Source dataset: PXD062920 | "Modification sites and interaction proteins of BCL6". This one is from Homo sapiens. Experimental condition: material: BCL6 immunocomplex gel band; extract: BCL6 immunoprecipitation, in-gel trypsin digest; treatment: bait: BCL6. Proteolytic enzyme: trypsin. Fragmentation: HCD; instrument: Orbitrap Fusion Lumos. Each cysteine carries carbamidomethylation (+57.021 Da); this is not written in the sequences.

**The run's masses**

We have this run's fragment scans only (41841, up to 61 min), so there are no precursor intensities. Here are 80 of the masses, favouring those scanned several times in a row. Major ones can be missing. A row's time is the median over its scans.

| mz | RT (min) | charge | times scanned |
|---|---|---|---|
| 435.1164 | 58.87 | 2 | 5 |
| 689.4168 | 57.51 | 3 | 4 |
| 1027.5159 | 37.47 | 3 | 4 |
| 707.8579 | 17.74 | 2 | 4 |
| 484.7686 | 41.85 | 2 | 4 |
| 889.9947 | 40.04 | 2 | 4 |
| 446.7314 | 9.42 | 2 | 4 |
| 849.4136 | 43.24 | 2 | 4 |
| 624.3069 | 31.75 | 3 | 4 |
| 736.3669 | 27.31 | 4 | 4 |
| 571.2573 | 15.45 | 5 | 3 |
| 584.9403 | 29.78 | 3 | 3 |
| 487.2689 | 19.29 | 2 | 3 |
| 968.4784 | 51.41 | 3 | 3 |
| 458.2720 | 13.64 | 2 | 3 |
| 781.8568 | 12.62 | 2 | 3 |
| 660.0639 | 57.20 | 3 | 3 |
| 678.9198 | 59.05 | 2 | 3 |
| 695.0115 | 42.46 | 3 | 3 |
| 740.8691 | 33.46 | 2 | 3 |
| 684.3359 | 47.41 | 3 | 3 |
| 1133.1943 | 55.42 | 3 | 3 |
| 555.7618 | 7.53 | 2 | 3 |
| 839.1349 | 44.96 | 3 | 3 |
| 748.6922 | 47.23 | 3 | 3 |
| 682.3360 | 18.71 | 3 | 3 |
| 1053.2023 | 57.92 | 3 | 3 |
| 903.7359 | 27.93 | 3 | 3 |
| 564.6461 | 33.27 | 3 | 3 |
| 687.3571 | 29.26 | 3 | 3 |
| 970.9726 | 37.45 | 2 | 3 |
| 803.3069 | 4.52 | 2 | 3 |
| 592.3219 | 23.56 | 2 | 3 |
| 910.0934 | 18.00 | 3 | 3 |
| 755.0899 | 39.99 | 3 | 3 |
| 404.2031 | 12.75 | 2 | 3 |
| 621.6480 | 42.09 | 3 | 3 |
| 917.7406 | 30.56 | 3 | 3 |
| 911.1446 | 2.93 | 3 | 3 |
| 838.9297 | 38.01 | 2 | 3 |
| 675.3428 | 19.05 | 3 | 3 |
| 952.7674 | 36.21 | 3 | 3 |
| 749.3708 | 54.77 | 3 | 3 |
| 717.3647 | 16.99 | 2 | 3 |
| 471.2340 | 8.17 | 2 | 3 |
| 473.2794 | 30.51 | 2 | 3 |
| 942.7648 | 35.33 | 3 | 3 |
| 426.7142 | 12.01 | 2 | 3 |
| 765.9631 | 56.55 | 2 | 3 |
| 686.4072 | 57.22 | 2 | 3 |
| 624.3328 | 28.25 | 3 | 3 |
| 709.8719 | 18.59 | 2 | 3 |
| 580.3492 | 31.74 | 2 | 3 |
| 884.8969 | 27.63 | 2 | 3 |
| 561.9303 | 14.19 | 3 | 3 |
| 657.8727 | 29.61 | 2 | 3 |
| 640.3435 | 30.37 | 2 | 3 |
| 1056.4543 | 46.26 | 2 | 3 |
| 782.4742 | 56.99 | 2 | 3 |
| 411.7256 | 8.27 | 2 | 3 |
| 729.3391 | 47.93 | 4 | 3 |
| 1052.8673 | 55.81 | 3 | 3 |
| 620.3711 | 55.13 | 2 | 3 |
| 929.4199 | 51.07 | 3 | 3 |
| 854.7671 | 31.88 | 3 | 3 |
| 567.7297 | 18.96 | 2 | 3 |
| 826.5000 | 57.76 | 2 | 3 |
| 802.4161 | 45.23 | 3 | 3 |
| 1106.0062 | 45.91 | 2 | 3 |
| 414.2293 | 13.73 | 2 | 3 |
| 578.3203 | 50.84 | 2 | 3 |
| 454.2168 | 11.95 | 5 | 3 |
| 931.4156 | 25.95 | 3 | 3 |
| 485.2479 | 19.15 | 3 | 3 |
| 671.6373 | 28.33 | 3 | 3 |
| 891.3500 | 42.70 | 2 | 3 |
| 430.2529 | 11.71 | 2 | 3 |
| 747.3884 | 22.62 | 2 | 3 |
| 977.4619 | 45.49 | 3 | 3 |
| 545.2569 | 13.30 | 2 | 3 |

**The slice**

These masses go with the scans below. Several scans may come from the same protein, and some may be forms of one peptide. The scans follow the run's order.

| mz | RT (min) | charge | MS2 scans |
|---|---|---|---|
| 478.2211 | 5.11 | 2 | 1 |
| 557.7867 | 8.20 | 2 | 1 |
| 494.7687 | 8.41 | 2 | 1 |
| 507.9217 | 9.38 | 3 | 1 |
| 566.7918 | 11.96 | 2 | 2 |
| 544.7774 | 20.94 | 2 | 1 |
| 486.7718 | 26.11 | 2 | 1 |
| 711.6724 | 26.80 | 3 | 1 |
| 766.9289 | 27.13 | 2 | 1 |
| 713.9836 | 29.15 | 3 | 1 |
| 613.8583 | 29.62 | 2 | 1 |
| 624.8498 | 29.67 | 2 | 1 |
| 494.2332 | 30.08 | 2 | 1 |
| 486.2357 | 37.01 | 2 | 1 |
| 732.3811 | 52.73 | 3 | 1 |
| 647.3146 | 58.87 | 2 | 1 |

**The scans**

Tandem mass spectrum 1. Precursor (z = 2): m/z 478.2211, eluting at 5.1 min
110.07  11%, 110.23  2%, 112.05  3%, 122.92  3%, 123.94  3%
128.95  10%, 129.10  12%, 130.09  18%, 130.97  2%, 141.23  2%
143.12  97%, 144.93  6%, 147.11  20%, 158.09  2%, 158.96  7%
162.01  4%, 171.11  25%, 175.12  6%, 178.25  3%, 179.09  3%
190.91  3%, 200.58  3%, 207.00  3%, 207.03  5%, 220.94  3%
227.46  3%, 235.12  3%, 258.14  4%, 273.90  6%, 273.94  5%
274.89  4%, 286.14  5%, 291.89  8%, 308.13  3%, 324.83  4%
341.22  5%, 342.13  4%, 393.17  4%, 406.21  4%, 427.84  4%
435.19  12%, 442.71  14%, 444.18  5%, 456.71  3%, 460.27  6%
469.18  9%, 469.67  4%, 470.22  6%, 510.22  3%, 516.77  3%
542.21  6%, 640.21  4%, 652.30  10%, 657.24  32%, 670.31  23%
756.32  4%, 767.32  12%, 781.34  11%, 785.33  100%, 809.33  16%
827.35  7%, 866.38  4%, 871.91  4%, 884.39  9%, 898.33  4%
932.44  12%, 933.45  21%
Fragment annotation:
147.11: y1 +K
470.22: y4 +TAE[+21.9819]
670.31: y6 +AE
785.33: y7 +D
393.17: y7++
884.39: y8 +V
442.71: y8++
171.11: b2 +AV
286.14: b3 +D
809.33: b8
129.10: y1-H2O
130.09: y1-NH3
652.30: y6-H2O
767.32: y7-H2O
143.12: a2
258.14: a3
781.34: a8
Sequence: AVDAETAEK, carrying a sodium ion in place of a proton (+21.982 Da) at an undetermined site
Chance of being right: 0.90
Protein: Immunoglobulin G-binding protein G (spg, P06654, Streptococcus sp.), a common contaminant

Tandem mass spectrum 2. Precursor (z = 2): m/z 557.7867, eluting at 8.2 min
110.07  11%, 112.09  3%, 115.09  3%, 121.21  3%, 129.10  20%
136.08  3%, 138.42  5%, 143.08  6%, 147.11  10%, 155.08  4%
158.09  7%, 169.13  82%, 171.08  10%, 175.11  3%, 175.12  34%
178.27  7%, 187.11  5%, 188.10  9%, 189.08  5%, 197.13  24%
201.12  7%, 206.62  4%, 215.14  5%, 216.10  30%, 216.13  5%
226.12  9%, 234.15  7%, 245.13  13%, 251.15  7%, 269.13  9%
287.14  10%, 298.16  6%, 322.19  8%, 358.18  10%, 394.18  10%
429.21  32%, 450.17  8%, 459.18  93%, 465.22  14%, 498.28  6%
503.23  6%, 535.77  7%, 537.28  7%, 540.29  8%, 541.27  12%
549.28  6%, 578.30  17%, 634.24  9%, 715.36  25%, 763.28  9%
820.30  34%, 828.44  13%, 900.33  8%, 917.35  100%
Fragment annotation:
147.11: y1 +K
234.15: y2 +S
394.18: y3 +C
465.22: y4 +A
578.30: y5 +L
715.36: y6 +H
358.18: y6++
828.44: y7 +L
216.10: b2 +NT
287.14: b3 +A
537.28: b5 +LH
129.10: y1-H2O
216.13: y2-H2O
269.13: b3-H2O
188.10: a2
549.28: precursor-NH3++
110.07: imm(H)
Sequence: NTALHLACSK
Chance of being right: 0.99
Protein: Serine/threonine-protein phosphatase 6 regulatory ankyrin repeat subunit A (ANKRD28, O15084) (or a close relative)

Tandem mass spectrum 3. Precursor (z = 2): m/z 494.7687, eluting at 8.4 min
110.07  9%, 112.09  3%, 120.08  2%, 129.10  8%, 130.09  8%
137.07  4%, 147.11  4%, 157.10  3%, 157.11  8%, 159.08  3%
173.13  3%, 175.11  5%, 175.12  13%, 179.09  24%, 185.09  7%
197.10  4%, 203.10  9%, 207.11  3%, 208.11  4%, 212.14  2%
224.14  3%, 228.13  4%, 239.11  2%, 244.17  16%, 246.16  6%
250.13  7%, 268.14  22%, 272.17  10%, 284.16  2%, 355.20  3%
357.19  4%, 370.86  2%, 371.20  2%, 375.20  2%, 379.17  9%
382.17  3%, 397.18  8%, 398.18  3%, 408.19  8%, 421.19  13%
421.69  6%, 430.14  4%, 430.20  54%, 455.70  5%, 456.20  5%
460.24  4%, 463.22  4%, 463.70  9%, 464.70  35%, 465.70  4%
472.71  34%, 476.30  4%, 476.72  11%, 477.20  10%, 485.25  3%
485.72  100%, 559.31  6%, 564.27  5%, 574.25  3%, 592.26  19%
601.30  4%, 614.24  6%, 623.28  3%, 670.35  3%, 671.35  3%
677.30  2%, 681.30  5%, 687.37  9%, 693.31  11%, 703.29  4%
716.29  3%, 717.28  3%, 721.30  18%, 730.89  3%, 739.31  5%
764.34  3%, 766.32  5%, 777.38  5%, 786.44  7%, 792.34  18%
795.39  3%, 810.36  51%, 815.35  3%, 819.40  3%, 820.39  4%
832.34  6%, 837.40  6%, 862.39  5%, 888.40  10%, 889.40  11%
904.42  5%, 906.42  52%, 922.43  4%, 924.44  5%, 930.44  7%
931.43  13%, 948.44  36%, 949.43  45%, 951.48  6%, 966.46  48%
Fragment annotation:
147.11: y1 +K
244.17: y2 +P
460.24: y4 +SE
559.31: y5 +V
687.37: y6 +Q
786.44: y7 +V
203.10: b2 +TT
129.10: y1-H2O
130.09: y1-NH3
355.20: y3-H2O
670.35: y6-NH3
185.09: b2-H2O
284.16: b3-H2O
175.11: a2
Sequence: TTVQVSEPK
Chance of being right: 0.90
Protein: Protein SHQ1 homolog (SHQ1, Q6PI26)

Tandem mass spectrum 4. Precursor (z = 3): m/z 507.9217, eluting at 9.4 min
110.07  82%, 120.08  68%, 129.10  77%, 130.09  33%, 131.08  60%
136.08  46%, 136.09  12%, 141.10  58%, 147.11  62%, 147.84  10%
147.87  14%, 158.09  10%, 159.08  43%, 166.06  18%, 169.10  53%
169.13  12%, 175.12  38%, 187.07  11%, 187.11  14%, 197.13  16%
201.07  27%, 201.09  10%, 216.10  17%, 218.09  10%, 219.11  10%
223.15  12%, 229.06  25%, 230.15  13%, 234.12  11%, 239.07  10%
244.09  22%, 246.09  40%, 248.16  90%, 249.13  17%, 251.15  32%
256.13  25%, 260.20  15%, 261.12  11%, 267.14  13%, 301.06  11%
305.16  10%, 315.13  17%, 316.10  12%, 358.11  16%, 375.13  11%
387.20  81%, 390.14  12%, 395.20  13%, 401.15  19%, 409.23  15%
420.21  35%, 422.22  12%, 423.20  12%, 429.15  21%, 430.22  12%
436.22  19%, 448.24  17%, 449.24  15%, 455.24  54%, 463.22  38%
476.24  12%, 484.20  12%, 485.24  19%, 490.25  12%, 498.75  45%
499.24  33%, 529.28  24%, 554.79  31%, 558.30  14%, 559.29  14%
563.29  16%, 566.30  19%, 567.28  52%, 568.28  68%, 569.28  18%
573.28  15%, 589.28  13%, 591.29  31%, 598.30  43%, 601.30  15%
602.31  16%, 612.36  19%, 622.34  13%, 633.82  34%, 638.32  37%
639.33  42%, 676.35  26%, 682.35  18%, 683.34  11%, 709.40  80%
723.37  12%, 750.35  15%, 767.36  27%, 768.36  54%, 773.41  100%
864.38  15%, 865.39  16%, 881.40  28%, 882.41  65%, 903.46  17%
Fragment annotation:
175.12: y1 +R
676.35: y6
773.41: y7 +P
387.20: y7++
554.79: y10++ +PTH
598.30: y11++ +S
633.82: y12++ +A
682.35: y13++ +P
455.24: y13+++
159.08: b2 +SA
256.13: b3 +P
158.09: y1-NH3
602.31: y5-NH3
709.40: y7-CH4SO
566.30: y11-CH4SO++
573.28: b12-H2O++
131.08: a2
423.20: internal-SPTH
591.29: internal-PASPTH
110.07: imm(H)
Sequence: SAPASPTHPGLM[+15.9949]SPR
Chance of being right: 0.98
Protein: Forkhead box protein K1 (FOXK1, P85037)

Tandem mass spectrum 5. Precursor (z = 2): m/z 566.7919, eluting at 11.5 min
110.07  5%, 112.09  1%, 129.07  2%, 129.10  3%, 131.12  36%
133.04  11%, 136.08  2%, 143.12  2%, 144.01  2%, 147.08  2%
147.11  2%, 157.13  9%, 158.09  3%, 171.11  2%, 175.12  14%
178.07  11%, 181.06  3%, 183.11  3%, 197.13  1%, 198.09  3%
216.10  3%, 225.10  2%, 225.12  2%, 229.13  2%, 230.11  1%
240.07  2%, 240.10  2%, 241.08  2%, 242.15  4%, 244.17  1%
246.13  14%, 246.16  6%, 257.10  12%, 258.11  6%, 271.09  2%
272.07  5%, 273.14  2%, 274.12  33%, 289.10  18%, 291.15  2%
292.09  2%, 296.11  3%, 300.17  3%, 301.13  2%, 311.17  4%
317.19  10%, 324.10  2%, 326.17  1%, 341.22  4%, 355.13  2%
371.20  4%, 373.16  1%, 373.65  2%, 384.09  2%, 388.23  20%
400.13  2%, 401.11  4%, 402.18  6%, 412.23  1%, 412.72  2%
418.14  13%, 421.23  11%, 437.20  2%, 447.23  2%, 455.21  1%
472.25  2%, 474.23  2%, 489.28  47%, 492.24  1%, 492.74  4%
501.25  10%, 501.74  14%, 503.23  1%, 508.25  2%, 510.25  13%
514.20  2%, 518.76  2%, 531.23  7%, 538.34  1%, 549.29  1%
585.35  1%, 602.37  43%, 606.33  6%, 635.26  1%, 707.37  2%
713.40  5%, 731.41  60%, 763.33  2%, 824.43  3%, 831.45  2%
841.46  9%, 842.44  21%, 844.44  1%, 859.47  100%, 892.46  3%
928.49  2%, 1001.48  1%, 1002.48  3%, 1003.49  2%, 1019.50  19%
Fragment annotation:
175.12: y1 +R
246.16: y2 +A
317.19: y3 +A
388.23: y4 +A
489.28: y5 +T
602.37: y6 +L
731.41: y7 +E
859.47: y8 +Q
1019.50: y9 +C
510.25: y9++
274.12: b2 +IC
402.18: b3 +Q
531.23: b4 +E
158.09: y1-NH3
229.13: y2-NH3
300.17: y3-NH3
472.25: y5-NH3
713.40: y7-H2O
841.46: y8-H2O
842.44: y8-NH3
421.23: y8-H2O++
1001.48: y9-H2O
1002.48: y9-NH3
501.25: y9-H2O++
501.74: y9-NH3++
514.20: b4-NH3
246.13: a2
503.23: a4
230.11: internal-QE-CO
240.10: internal-QE-H2O
258.11: internal-QE
289.10: internal-CQ
400.13: internal-CQE-H2O
418.14: internal-CQE
112.09: imm(R-NH3)
133.04: imm(C(cam))
Sequence: ICQELTAAAR
Chance of being right: 0.90
Alternative assignments: QCIEAVEKR 0.05
Another sequence also explains some of the peaks.

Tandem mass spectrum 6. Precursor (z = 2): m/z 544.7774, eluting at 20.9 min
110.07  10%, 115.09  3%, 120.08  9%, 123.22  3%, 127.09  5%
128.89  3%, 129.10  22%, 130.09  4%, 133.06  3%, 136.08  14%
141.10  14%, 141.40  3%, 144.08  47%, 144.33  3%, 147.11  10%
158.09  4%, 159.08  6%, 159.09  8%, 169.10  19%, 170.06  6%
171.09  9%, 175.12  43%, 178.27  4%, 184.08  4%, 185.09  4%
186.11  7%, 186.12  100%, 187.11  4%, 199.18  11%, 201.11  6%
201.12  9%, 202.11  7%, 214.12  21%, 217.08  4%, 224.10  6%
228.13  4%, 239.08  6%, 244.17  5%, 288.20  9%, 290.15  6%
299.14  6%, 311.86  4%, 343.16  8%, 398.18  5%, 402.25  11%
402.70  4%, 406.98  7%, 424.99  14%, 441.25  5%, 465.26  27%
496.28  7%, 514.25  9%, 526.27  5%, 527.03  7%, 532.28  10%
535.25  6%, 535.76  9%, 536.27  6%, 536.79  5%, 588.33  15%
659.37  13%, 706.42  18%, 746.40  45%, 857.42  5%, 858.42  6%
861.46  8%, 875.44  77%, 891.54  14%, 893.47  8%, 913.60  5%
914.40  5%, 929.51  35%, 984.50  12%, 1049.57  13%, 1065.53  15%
Fragment annotation:
175.12: y1 +R
288.20: y2 +I
402.25: y3 +N
588.33: y4 +W
659.37: y5 +A
746.40: y6 +S
875.44: y7 +E
214.12: b2 +NV
343.16: b3 +E
158.09: y1-NH3
857.42: y7-H2O
858.42: y7-NH3
186.12: a2
536.27: precursor-NH3++
159.08: internal-SA
217.08: internal-ES
159.09: imm(W)
Sequence: NVESAWNIR
Chance of being right: 0.99
Protein: Protein SHQ1 homolog (SHQ1, Q6PI26)

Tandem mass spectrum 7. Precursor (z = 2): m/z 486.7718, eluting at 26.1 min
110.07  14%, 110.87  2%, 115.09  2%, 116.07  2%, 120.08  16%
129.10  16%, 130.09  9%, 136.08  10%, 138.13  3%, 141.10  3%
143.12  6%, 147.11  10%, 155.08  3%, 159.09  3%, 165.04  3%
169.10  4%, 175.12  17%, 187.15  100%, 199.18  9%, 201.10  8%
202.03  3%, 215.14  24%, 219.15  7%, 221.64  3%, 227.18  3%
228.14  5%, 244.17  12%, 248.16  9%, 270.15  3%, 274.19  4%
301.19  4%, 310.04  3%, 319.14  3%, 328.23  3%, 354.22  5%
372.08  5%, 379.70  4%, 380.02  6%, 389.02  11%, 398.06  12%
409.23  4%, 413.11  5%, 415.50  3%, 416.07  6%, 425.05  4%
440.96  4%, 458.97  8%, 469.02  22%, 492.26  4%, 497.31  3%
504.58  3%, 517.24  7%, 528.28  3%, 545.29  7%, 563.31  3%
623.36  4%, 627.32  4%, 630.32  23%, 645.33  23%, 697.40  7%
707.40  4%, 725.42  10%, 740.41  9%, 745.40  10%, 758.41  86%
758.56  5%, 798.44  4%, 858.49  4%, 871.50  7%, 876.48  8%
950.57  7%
Fragment annotation:
147.11: y1 +K
248.16: y2 +T
645.33: y5 +FVE[+21.9819]
758.41: y6 +I
871.50: y7 +I
215.14: b2 +TI
328.23: b3 +I
129.10: y1-H2O
130.09: y1-NH3
627.32: y5-H2O
740.41: y6-H2O
187.15: a2
199.18: internal-II-CO
227.18: internal-II
120.08: imm(F)
Sequence: TIIFVETK, carrying a sodium ion in place of a proton (+21.982 Da) at an undetermined site
Chance of being right: 0.90
Protein: Probable ATP-dependent RNA helicase DDX17 (DDX17, Q92841)

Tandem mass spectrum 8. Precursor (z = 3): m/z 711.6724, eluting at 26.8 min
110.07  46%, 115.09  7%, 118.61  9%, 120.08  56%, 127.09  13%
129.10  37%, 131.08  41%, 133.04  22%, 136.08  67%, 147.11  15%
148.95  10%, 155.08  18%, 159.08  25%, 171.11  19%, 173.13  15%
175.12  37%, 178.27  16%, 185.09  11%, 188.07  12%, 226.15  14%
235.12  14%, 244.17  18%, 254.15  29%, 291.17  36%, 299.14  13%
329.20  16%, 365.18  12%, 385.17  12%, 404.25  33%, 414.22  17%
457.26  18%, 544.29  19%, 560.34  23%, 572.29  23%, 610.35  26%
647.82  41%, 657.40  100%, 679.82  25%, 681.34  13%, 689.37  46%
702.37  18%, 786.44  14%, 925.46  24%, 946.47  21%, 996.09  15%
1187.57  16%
Fragment annotation:
147.11: y1 +K
291.17: y3 +GS
404.25: y4 +L
560.34: y6 +GV
657.40: y7 +P
329.20: y7++
786.44: y8 +E
946.47: y9 +C
159.08: b2 +SA
572.29: b5 +YLH
925.46: b8 +PQQ
1187.57: b10 +FD
129.10: y1-H2O
131.08: a2
127.09: internal-PG-CO
155.08: internal-PG
171.11: internal-LG
254.15: internal-PGV
414.22: internal-YLH
110.07: imm(H)
120.08: imm(F)
133.04: imm(C(cam))
136.08: imm(Y)
Sequence: SAYLHPQQFDCEPGVLGSK
Chance of being right: 0.99
Protein: Tripartite motif-containing protein 26 (TRIM26, Q12899)

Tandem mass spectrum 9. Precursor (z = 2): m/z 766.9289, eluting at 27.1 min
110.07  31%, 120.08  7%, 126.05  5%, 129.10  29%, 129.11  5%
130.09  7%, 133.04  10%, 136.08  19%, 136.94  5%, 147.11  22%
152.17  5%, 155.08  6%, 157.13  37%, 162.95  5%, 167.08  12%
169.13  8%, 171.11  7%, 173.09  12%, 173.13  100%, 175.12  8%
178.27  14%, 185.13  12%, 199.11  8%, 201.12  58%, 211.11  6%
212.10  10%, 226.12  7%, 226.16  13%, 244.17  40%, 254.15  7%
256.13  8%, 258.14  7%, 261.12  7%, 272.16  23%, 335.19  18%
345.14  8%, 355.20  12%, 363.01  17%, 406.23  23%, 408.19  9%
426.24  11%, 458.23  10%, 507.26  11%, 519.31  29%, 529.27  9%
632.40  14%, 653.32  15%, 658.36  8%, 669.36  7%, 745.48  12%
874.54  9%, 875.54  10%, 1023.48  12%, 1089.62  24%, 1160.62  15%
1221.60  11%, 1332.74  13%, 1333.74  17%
Fragment annotation:
147.11: y1 +K
335.19: y3 +ST
406.23: y4 +A
519.31: y5 +I
632.40: y6 +I
745.48: y7 +I
874.54: y8 +E
1089.62: y10 +SQ
1332.74: y13 +ATA
201.12: b2 +TV
272.16: b3 +A
129.10: y1-H2O
130.09: y1-NH3
658.36: y13-NH3++
254.15: b3-H2O
355.20: b4-H2O
426.24: b5-H2O
173.13: a2
244.17: a3
155.08: internal-AT-H2O
157.13: internal-IA-CO
171.11: internal-VA
173.09: internal-AT
185.13: internal-IA
345.14: internal-SQE
1333.74: y13 13C
Sequence: TVATASQEIIIASTK
Chance of being right: 0.99
Protein: Nuclear factor of activated T-cells, cytoplasmic 3 (NFATC3, Q12968)

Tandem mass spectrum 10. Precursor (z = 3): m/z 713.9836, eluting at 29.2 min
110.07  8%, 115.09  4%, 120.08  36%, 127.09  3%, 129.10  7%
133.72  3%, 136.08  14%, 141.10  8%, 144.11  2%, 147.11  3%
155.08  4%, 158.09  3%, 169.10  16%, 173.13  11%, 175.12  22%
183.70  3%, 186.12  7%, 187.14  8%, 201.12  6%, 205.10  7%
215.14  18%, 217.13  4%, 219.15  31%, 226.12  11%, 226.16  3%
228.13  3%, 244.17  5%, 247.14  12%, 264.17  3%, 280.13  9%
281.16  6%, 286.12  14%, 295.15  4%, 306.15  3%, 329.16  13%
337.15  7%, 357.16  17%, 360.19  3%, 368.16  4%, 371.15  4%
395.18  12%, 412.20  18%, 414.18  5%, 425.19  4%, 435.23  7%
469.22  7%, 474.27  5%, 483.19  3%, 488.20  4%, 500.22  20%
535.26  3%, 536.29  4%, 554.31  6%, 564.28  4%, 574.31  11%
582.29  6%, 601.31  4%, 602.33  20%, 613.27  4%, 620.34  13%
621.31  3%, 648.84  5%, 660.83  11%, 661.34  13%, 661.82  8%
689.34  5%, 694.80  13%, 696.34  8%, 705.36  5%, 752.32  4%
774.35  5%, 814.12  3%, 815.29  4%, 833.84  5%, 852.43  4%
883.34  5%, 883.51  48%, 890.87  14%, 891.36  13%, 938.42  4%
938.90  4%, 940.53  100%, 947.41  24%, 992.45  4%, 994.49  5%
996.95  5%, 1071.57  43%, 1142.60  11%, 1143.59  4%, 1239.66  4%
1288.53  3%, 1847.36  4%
Fragment annotation:
175.12: y1 +R
574.31: y4 +YVH
689.34: y5 +D
613.27: y10++
694.80: y11++ +Y
752.32: y12++ +D
833.84: y13++ +Y
890.87: y14++ +N
947.41: y15++ +I
996.95: y16++ +V
247.14: b2 +FV
474.27: b4 +IN
158.09: y1-NH3
295.15: y2-NH3
938.42: y15-H2O++
938.90: y15-NH3++
994.49: b8-H2O
219.15: a2
110.07: imm(H)
120.08: imm(F)
136.08: imm(Y)
Sequence: FVINYDYPNSSEDYVHR plus a sodium ion in place of a proton (+21.982 Da), site not determined
Chance of being right: 0.90
Protein: Probable ATP-dependent RNA helicase DDX17 (DDX17, Q92841)

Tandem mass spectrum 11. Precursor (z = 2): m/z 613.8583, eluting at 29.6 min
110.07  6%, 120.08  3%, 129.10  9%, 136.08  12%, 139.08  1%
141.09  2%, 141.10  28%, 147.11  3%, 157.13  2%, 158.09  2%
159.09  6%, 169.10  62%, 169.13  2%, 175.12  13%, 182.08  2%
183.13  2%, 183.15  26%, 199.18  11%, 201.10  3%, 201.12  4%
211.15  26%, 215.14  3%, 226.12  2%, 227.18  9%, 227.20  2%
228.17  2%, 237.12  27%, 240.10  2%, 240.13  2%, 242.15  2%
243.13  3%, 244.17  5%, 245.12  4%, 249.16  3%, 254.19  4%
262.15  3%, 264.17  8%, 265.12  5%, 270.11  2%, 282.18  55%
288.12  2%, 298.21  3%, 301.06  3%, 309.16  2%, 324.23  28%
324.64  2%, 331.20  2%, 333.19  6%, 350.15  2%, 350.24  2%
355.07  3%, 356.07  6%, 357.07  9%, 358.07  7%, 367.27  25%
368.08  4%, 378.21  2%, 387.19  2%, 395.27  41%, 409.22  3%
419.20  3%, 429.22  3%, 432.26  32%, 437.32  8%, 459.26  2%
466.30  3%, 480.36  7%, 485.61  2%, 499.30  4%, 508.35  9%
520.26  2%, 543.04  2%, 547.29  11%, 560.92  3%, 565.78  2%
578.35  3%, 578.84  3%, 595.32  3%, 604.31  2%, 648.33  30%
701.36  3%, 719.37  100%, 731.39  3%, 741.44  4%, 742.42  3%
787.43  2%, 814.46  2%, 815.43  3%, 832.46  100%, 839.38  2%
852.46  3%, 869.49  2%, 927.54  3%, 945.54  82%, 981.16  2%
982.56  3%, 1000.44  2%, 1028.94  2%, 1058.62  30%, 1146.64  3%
Fragment annotation:
175.12: y1 +R
262.15: y2 +S
333.19: y3 +A
432.26: y4 +V
547.29: y5 +D
648.33: y6 +T
719.37: y7 +A
832.46: y8 +I
945.54: y9 +L
1058.62: y10 +I
578.35: y11++ +P
169.10: b2 +AP
282.18: b3 +I
395.27: b4 +L
508.35: b5 +I
158.09: y1-NH3
245.12: y2-NH3
701.36: y7-H2O
815.43: y8-NH3
264.17: b3-H2O
141.10: a2
254.19: a3
367.27: a4
480.36: a5
183.15: internal-PI-CO
199.18: internal-IL-CO
211.15: internal-PI
227.18: internal-IL
288.12: internal-ATD
298.21: internal-LIA
324.23: internal-PIL
387.19: internal-ATDV
437.32: internal-PILI
Sequence: APILIATDVASR
Chance of being right: 0.99
Protein: Probable ATP-dependent RNA helicase DDX17 (DDX17, Q92841) (or a close relative)

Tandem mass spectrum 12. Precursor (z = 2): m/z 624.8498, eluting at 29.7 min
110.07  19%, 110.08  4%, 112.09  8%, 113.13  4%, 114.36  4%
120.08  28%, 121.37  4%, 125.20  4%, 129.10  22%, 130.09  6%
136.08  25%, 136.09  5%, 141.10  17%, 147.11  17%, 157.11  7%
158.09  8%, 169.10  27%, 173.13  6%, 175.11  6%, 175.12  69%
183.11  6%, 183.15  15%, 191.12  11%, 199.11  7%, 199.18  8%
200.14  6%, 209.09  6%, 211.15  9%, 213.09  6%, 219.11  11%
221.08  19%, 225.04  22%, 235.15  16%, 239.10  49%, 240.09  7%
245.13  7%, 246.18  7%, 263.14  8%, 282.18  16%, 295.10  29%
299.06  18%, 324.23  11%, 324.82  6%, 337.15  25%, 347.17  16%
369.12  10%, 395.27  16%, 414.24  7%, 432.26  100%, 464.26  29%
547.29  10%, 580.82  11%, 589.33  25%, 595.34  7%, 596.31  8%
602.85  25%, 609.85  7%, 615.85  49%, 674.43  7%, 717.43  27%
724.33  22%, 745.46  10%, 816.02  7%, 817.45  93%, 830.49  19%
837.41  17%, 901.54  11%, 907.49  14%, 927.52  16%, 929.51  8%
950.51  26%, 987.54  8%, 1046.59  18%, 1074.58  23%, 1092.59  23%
Relative to scan 11, this peptide measures about 21.98 Da heavier. The peaks in common include scan 11's b2, b3, b4, y1 and y4. Shifted by that mass, divided by the ion's charge: that scan's y11++ to 589.33.
Fragment annotation:
175.12: y1 +R
432.26: y4 +VAS
589.33: y11++
169.10: b2 +AP
282.18: b3 +I
395.27: b4 +L
817.45: b8
1074.58: b11 +VAS
157.11: y1-H2O
158.09: y1-NH3
245.13: y2-NH3
724.33: y7-NH3
837.41: y8-NH3
580.82: y11-NH3++
141.10: a2
1046.59: a11
615.85: precursor-H2O++
183.15: internal-PI-CO
211.15: internal-PI
324.23: internal-PIL
112.09: imm(R-NH3)
Sequence: APILIATDVASR with a sodium ion in place of a proton (+21.982 Da) (unlocalised)
Chance of being right: 0.90
Protein: Probable ATP-dependent RNA helicase DDX17 (DDX17, Q92841) (or a close relative)

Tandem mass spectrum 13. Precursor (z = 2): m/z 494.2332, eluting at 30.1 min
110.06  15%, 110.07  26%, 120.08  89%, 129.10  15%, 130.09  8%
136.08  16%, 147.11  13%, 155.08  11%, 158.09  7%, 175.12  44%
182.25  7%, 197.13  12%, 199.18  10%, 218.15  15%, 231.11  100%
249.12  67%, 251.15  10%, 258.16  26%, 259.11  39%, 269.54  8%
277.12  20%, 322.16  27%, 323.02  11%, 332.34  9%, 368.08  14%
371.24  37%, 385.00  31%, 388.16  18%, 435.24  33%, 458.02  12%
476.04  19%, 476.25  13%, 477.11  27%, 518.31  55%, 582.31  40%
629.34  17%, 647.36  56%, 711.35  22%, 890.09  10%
Fragment annotation:
175.12: y1 +R
322.16: y2 +M[+15.9949]
435.24: y3 +L
582.31: y4 +F
711.35: y5 +E
277.12: b2 +EF
158.09: y1-NH3
258.16: y2-CH4SO
371.24: y3-CH4SO
518.31: y4-CH4SO
647.36: y5-CH4SO
259.11: b2-H2O
388.16: b3-H2O
249.12: a2
120.08: imm(F)
Sequence: EFEFLM[+15.9949]R
Chance of being right: 0.99
Protein: Forkhead box protein K1 (FOXK1, P85037)

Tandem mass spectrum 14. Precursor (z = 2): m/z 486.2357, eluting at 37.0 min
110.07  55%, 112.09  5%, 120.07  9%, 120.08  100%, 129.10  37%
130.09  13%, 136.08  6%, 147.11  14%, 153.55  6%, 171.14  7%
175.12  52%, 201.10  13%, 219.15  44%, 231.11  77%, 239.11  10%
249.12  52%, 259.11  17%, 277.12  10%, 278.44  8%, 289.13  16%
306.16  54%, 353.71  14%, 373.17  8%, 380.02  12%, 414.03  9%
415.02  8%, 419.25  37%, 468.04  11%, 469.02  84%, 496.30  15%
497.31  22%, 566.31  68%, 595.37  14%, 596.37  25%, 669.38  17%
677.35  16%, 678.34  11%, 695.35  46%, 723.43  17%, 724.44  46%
Compared with scan 13, the neutral mass is about 16.00 Da lighter. Recurring here: that scan's b2 and y1. Moved by the same mass: scan 13's y2 to 306.16, y3 to 419.25, y4 to 566.31, y5 to 695.35.
Fragment annotation:
175.12: y1 +R
306.16: y2 +M
419.25: y3 +L
566.31: y4 +F
695.35: y5 +E
277.12: b2 +EF
289.13: y2-NH3
677.35: y5-H2O
259.11: b2-H2O
249.12: a2
112.09: imm(R-NH3)
120.08: imm(F)
Sequence: EFEFLMR
Chance of being right: 0.99
Protein: Forkhead box protein K1 (FOXK1, P85037)

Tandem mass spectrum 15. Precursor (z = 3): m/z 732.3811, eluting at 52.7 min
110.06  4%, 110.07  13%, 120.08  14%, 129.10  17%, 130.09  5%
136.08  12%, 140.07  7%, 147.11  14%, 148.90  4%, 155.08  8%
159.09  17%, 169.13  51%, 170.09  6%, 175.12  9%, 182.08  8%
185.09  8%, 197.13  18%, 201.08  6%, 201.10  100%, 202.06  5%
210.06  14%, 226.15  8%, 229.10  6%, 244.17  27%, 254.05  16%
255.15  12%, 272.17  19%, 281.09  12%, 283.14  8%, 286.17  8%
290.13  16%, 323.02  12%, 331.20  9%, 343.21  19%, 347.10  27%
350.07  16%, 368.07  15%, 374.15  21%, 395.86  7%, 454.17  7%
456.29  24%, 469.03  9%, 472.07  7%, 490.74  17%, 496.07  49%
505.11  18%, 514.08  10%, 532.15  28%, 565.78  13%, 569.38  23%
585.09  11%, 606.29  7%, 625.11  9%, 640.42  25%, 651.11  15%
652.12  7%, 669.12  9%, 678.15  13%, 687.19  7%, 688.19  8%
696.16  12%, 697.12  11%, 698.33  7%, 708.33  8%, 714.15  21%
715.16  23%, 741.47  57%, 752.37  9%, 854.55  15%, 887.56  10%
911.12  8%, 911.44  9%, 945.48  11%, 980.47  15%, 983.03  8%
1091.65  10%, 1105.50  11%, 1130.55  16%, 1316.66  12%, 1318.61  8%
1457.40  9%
Fragment annotation:
175.12: y1 +R
272.17: y2 +P
343.21: y3 +A
456.29: y4 +L
569.38: y5 +L
741.47: y7 +TA
854.55: y8 +L
983.03: y18++
255.15: y2-NH3
110.07: imm(H)
120.08: imm(F)
Sequence: ETPGQHFEGLNMLTALLAPR
Chance of being right: 0.90
Protein: Protein SHQ1 homolog (SHQ1, Q6PI26)

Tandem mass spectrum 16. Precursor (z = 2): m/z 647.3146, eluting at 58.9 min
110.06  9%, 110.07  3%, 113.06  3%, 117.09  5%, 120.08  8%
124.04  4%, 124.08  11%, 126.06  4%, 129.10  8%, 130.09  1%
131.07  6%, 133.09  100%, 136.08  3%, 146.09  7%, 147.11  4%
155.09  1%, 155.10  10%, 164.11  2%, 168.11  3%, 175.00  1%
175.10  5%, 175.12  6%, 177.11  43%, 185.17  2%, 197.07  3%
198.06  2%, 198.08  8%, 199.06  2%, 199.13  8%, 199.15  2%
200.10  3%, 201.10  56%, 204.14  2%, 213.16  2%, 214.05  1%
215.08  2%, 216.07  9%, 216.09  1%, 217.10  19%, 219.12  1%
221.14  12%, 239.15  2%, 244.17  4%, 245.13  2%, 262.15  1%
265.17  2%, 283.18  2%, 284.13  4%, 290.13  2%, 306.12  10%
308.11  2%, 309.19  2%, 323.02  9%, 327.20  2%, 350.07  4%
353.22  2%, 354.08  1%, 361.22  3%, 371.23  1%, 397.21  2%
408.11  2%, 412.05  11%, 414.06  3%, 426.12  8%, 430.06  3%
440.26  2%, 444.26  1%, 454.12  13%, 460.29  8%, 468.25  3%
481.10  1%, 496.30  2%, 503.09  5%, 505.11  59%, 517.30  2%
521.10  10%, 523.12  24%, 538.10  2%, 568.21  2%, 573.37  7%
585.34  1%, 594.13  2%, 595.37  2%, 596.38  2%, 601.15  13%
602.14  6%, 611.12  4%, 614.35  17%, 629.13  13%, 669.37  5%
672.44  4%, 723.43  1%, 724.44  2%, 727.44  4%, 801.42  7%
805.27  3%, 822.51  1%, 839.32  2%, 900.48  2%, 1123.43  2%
Fragment annotation: no ion series assigned
Sequence: unknown

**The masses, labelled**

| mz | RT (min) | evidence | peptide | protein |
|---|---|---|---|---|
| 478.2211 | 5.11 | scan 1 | AVDAETAEK with a sodium ion in place of a proton (+21.982 Da) (unlocalised) | spg of Streptococcus sp., a contaminant |
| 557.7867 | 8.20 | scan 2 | NTALHLACSK | ANKRD28 (or a close relative) |
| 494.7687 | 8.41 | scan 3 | TTVQVSEPK | SHQ1 |
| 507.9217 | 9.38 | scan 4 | SAPASPTHPGLM[+15.9949]SPR | FOXK1 |
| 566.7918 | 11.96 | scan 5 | ICQELTAAAR | - |
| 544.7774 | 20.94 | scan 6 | NVESAWNIR | SHQ1 |
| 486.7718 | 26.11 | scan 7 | TIIFVETK plus a sodium ion in place of a proton (+21.982 Da), site not determined | DDX17 |
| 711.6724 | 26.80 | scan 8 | SAYLHPQQFDCEPGVLGSK | TRIM26 |
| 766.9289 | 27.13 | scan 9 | TVATASQEIIIASTK | NFATC3 |
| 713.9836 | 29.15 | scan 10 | FVINYDYPNSSEDYVHR, carrying a sodium ion in place of a proton (+21.982 Da) at an undetermined site | DDX17 |
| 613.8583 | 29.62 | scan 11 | APILIATDVASR | DDX17 (or a close relative) |
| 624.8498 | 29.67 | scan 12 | APILIATDVASR plus a sodium ion in place of a proton (+21.982 Da), site not determined | DDX17 (or a close relative) |
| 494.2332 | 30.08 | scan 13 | EFEFLM[+15.9949]R | FOXK1 |
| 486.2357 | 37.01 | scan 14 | EFEFLMR | FOXK1 |
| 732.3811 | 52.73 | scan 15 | ETPGQHFEGLNMLTALLAPR | SHQ1 |
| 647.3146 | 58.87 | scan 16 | not assigned | - |

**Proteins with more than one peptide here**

- Scans 3, 6 and 15: 3 peptides of Protein SHQ1 homolog (SHQ1, Q6PI26). These scans cover residues 79-98, 294-302 and 548-556 of its 577 residues.
- Scans 4, 13 and 14: 2 peptides of Forkhead box protein K1 (FOXK1, P85037). These scans cover residues 113-119 and 416-430 of its 733 residues.
- Scans 7, 10, 11 and 12: 3 peptides of Probable ATP-dependent RNA helicase DDX17 (DDX17, Q92841). These scans cover residues 421-428, 469-480 and 489-505 of its 729 residues. 1 of the peptides could also come from a close relative.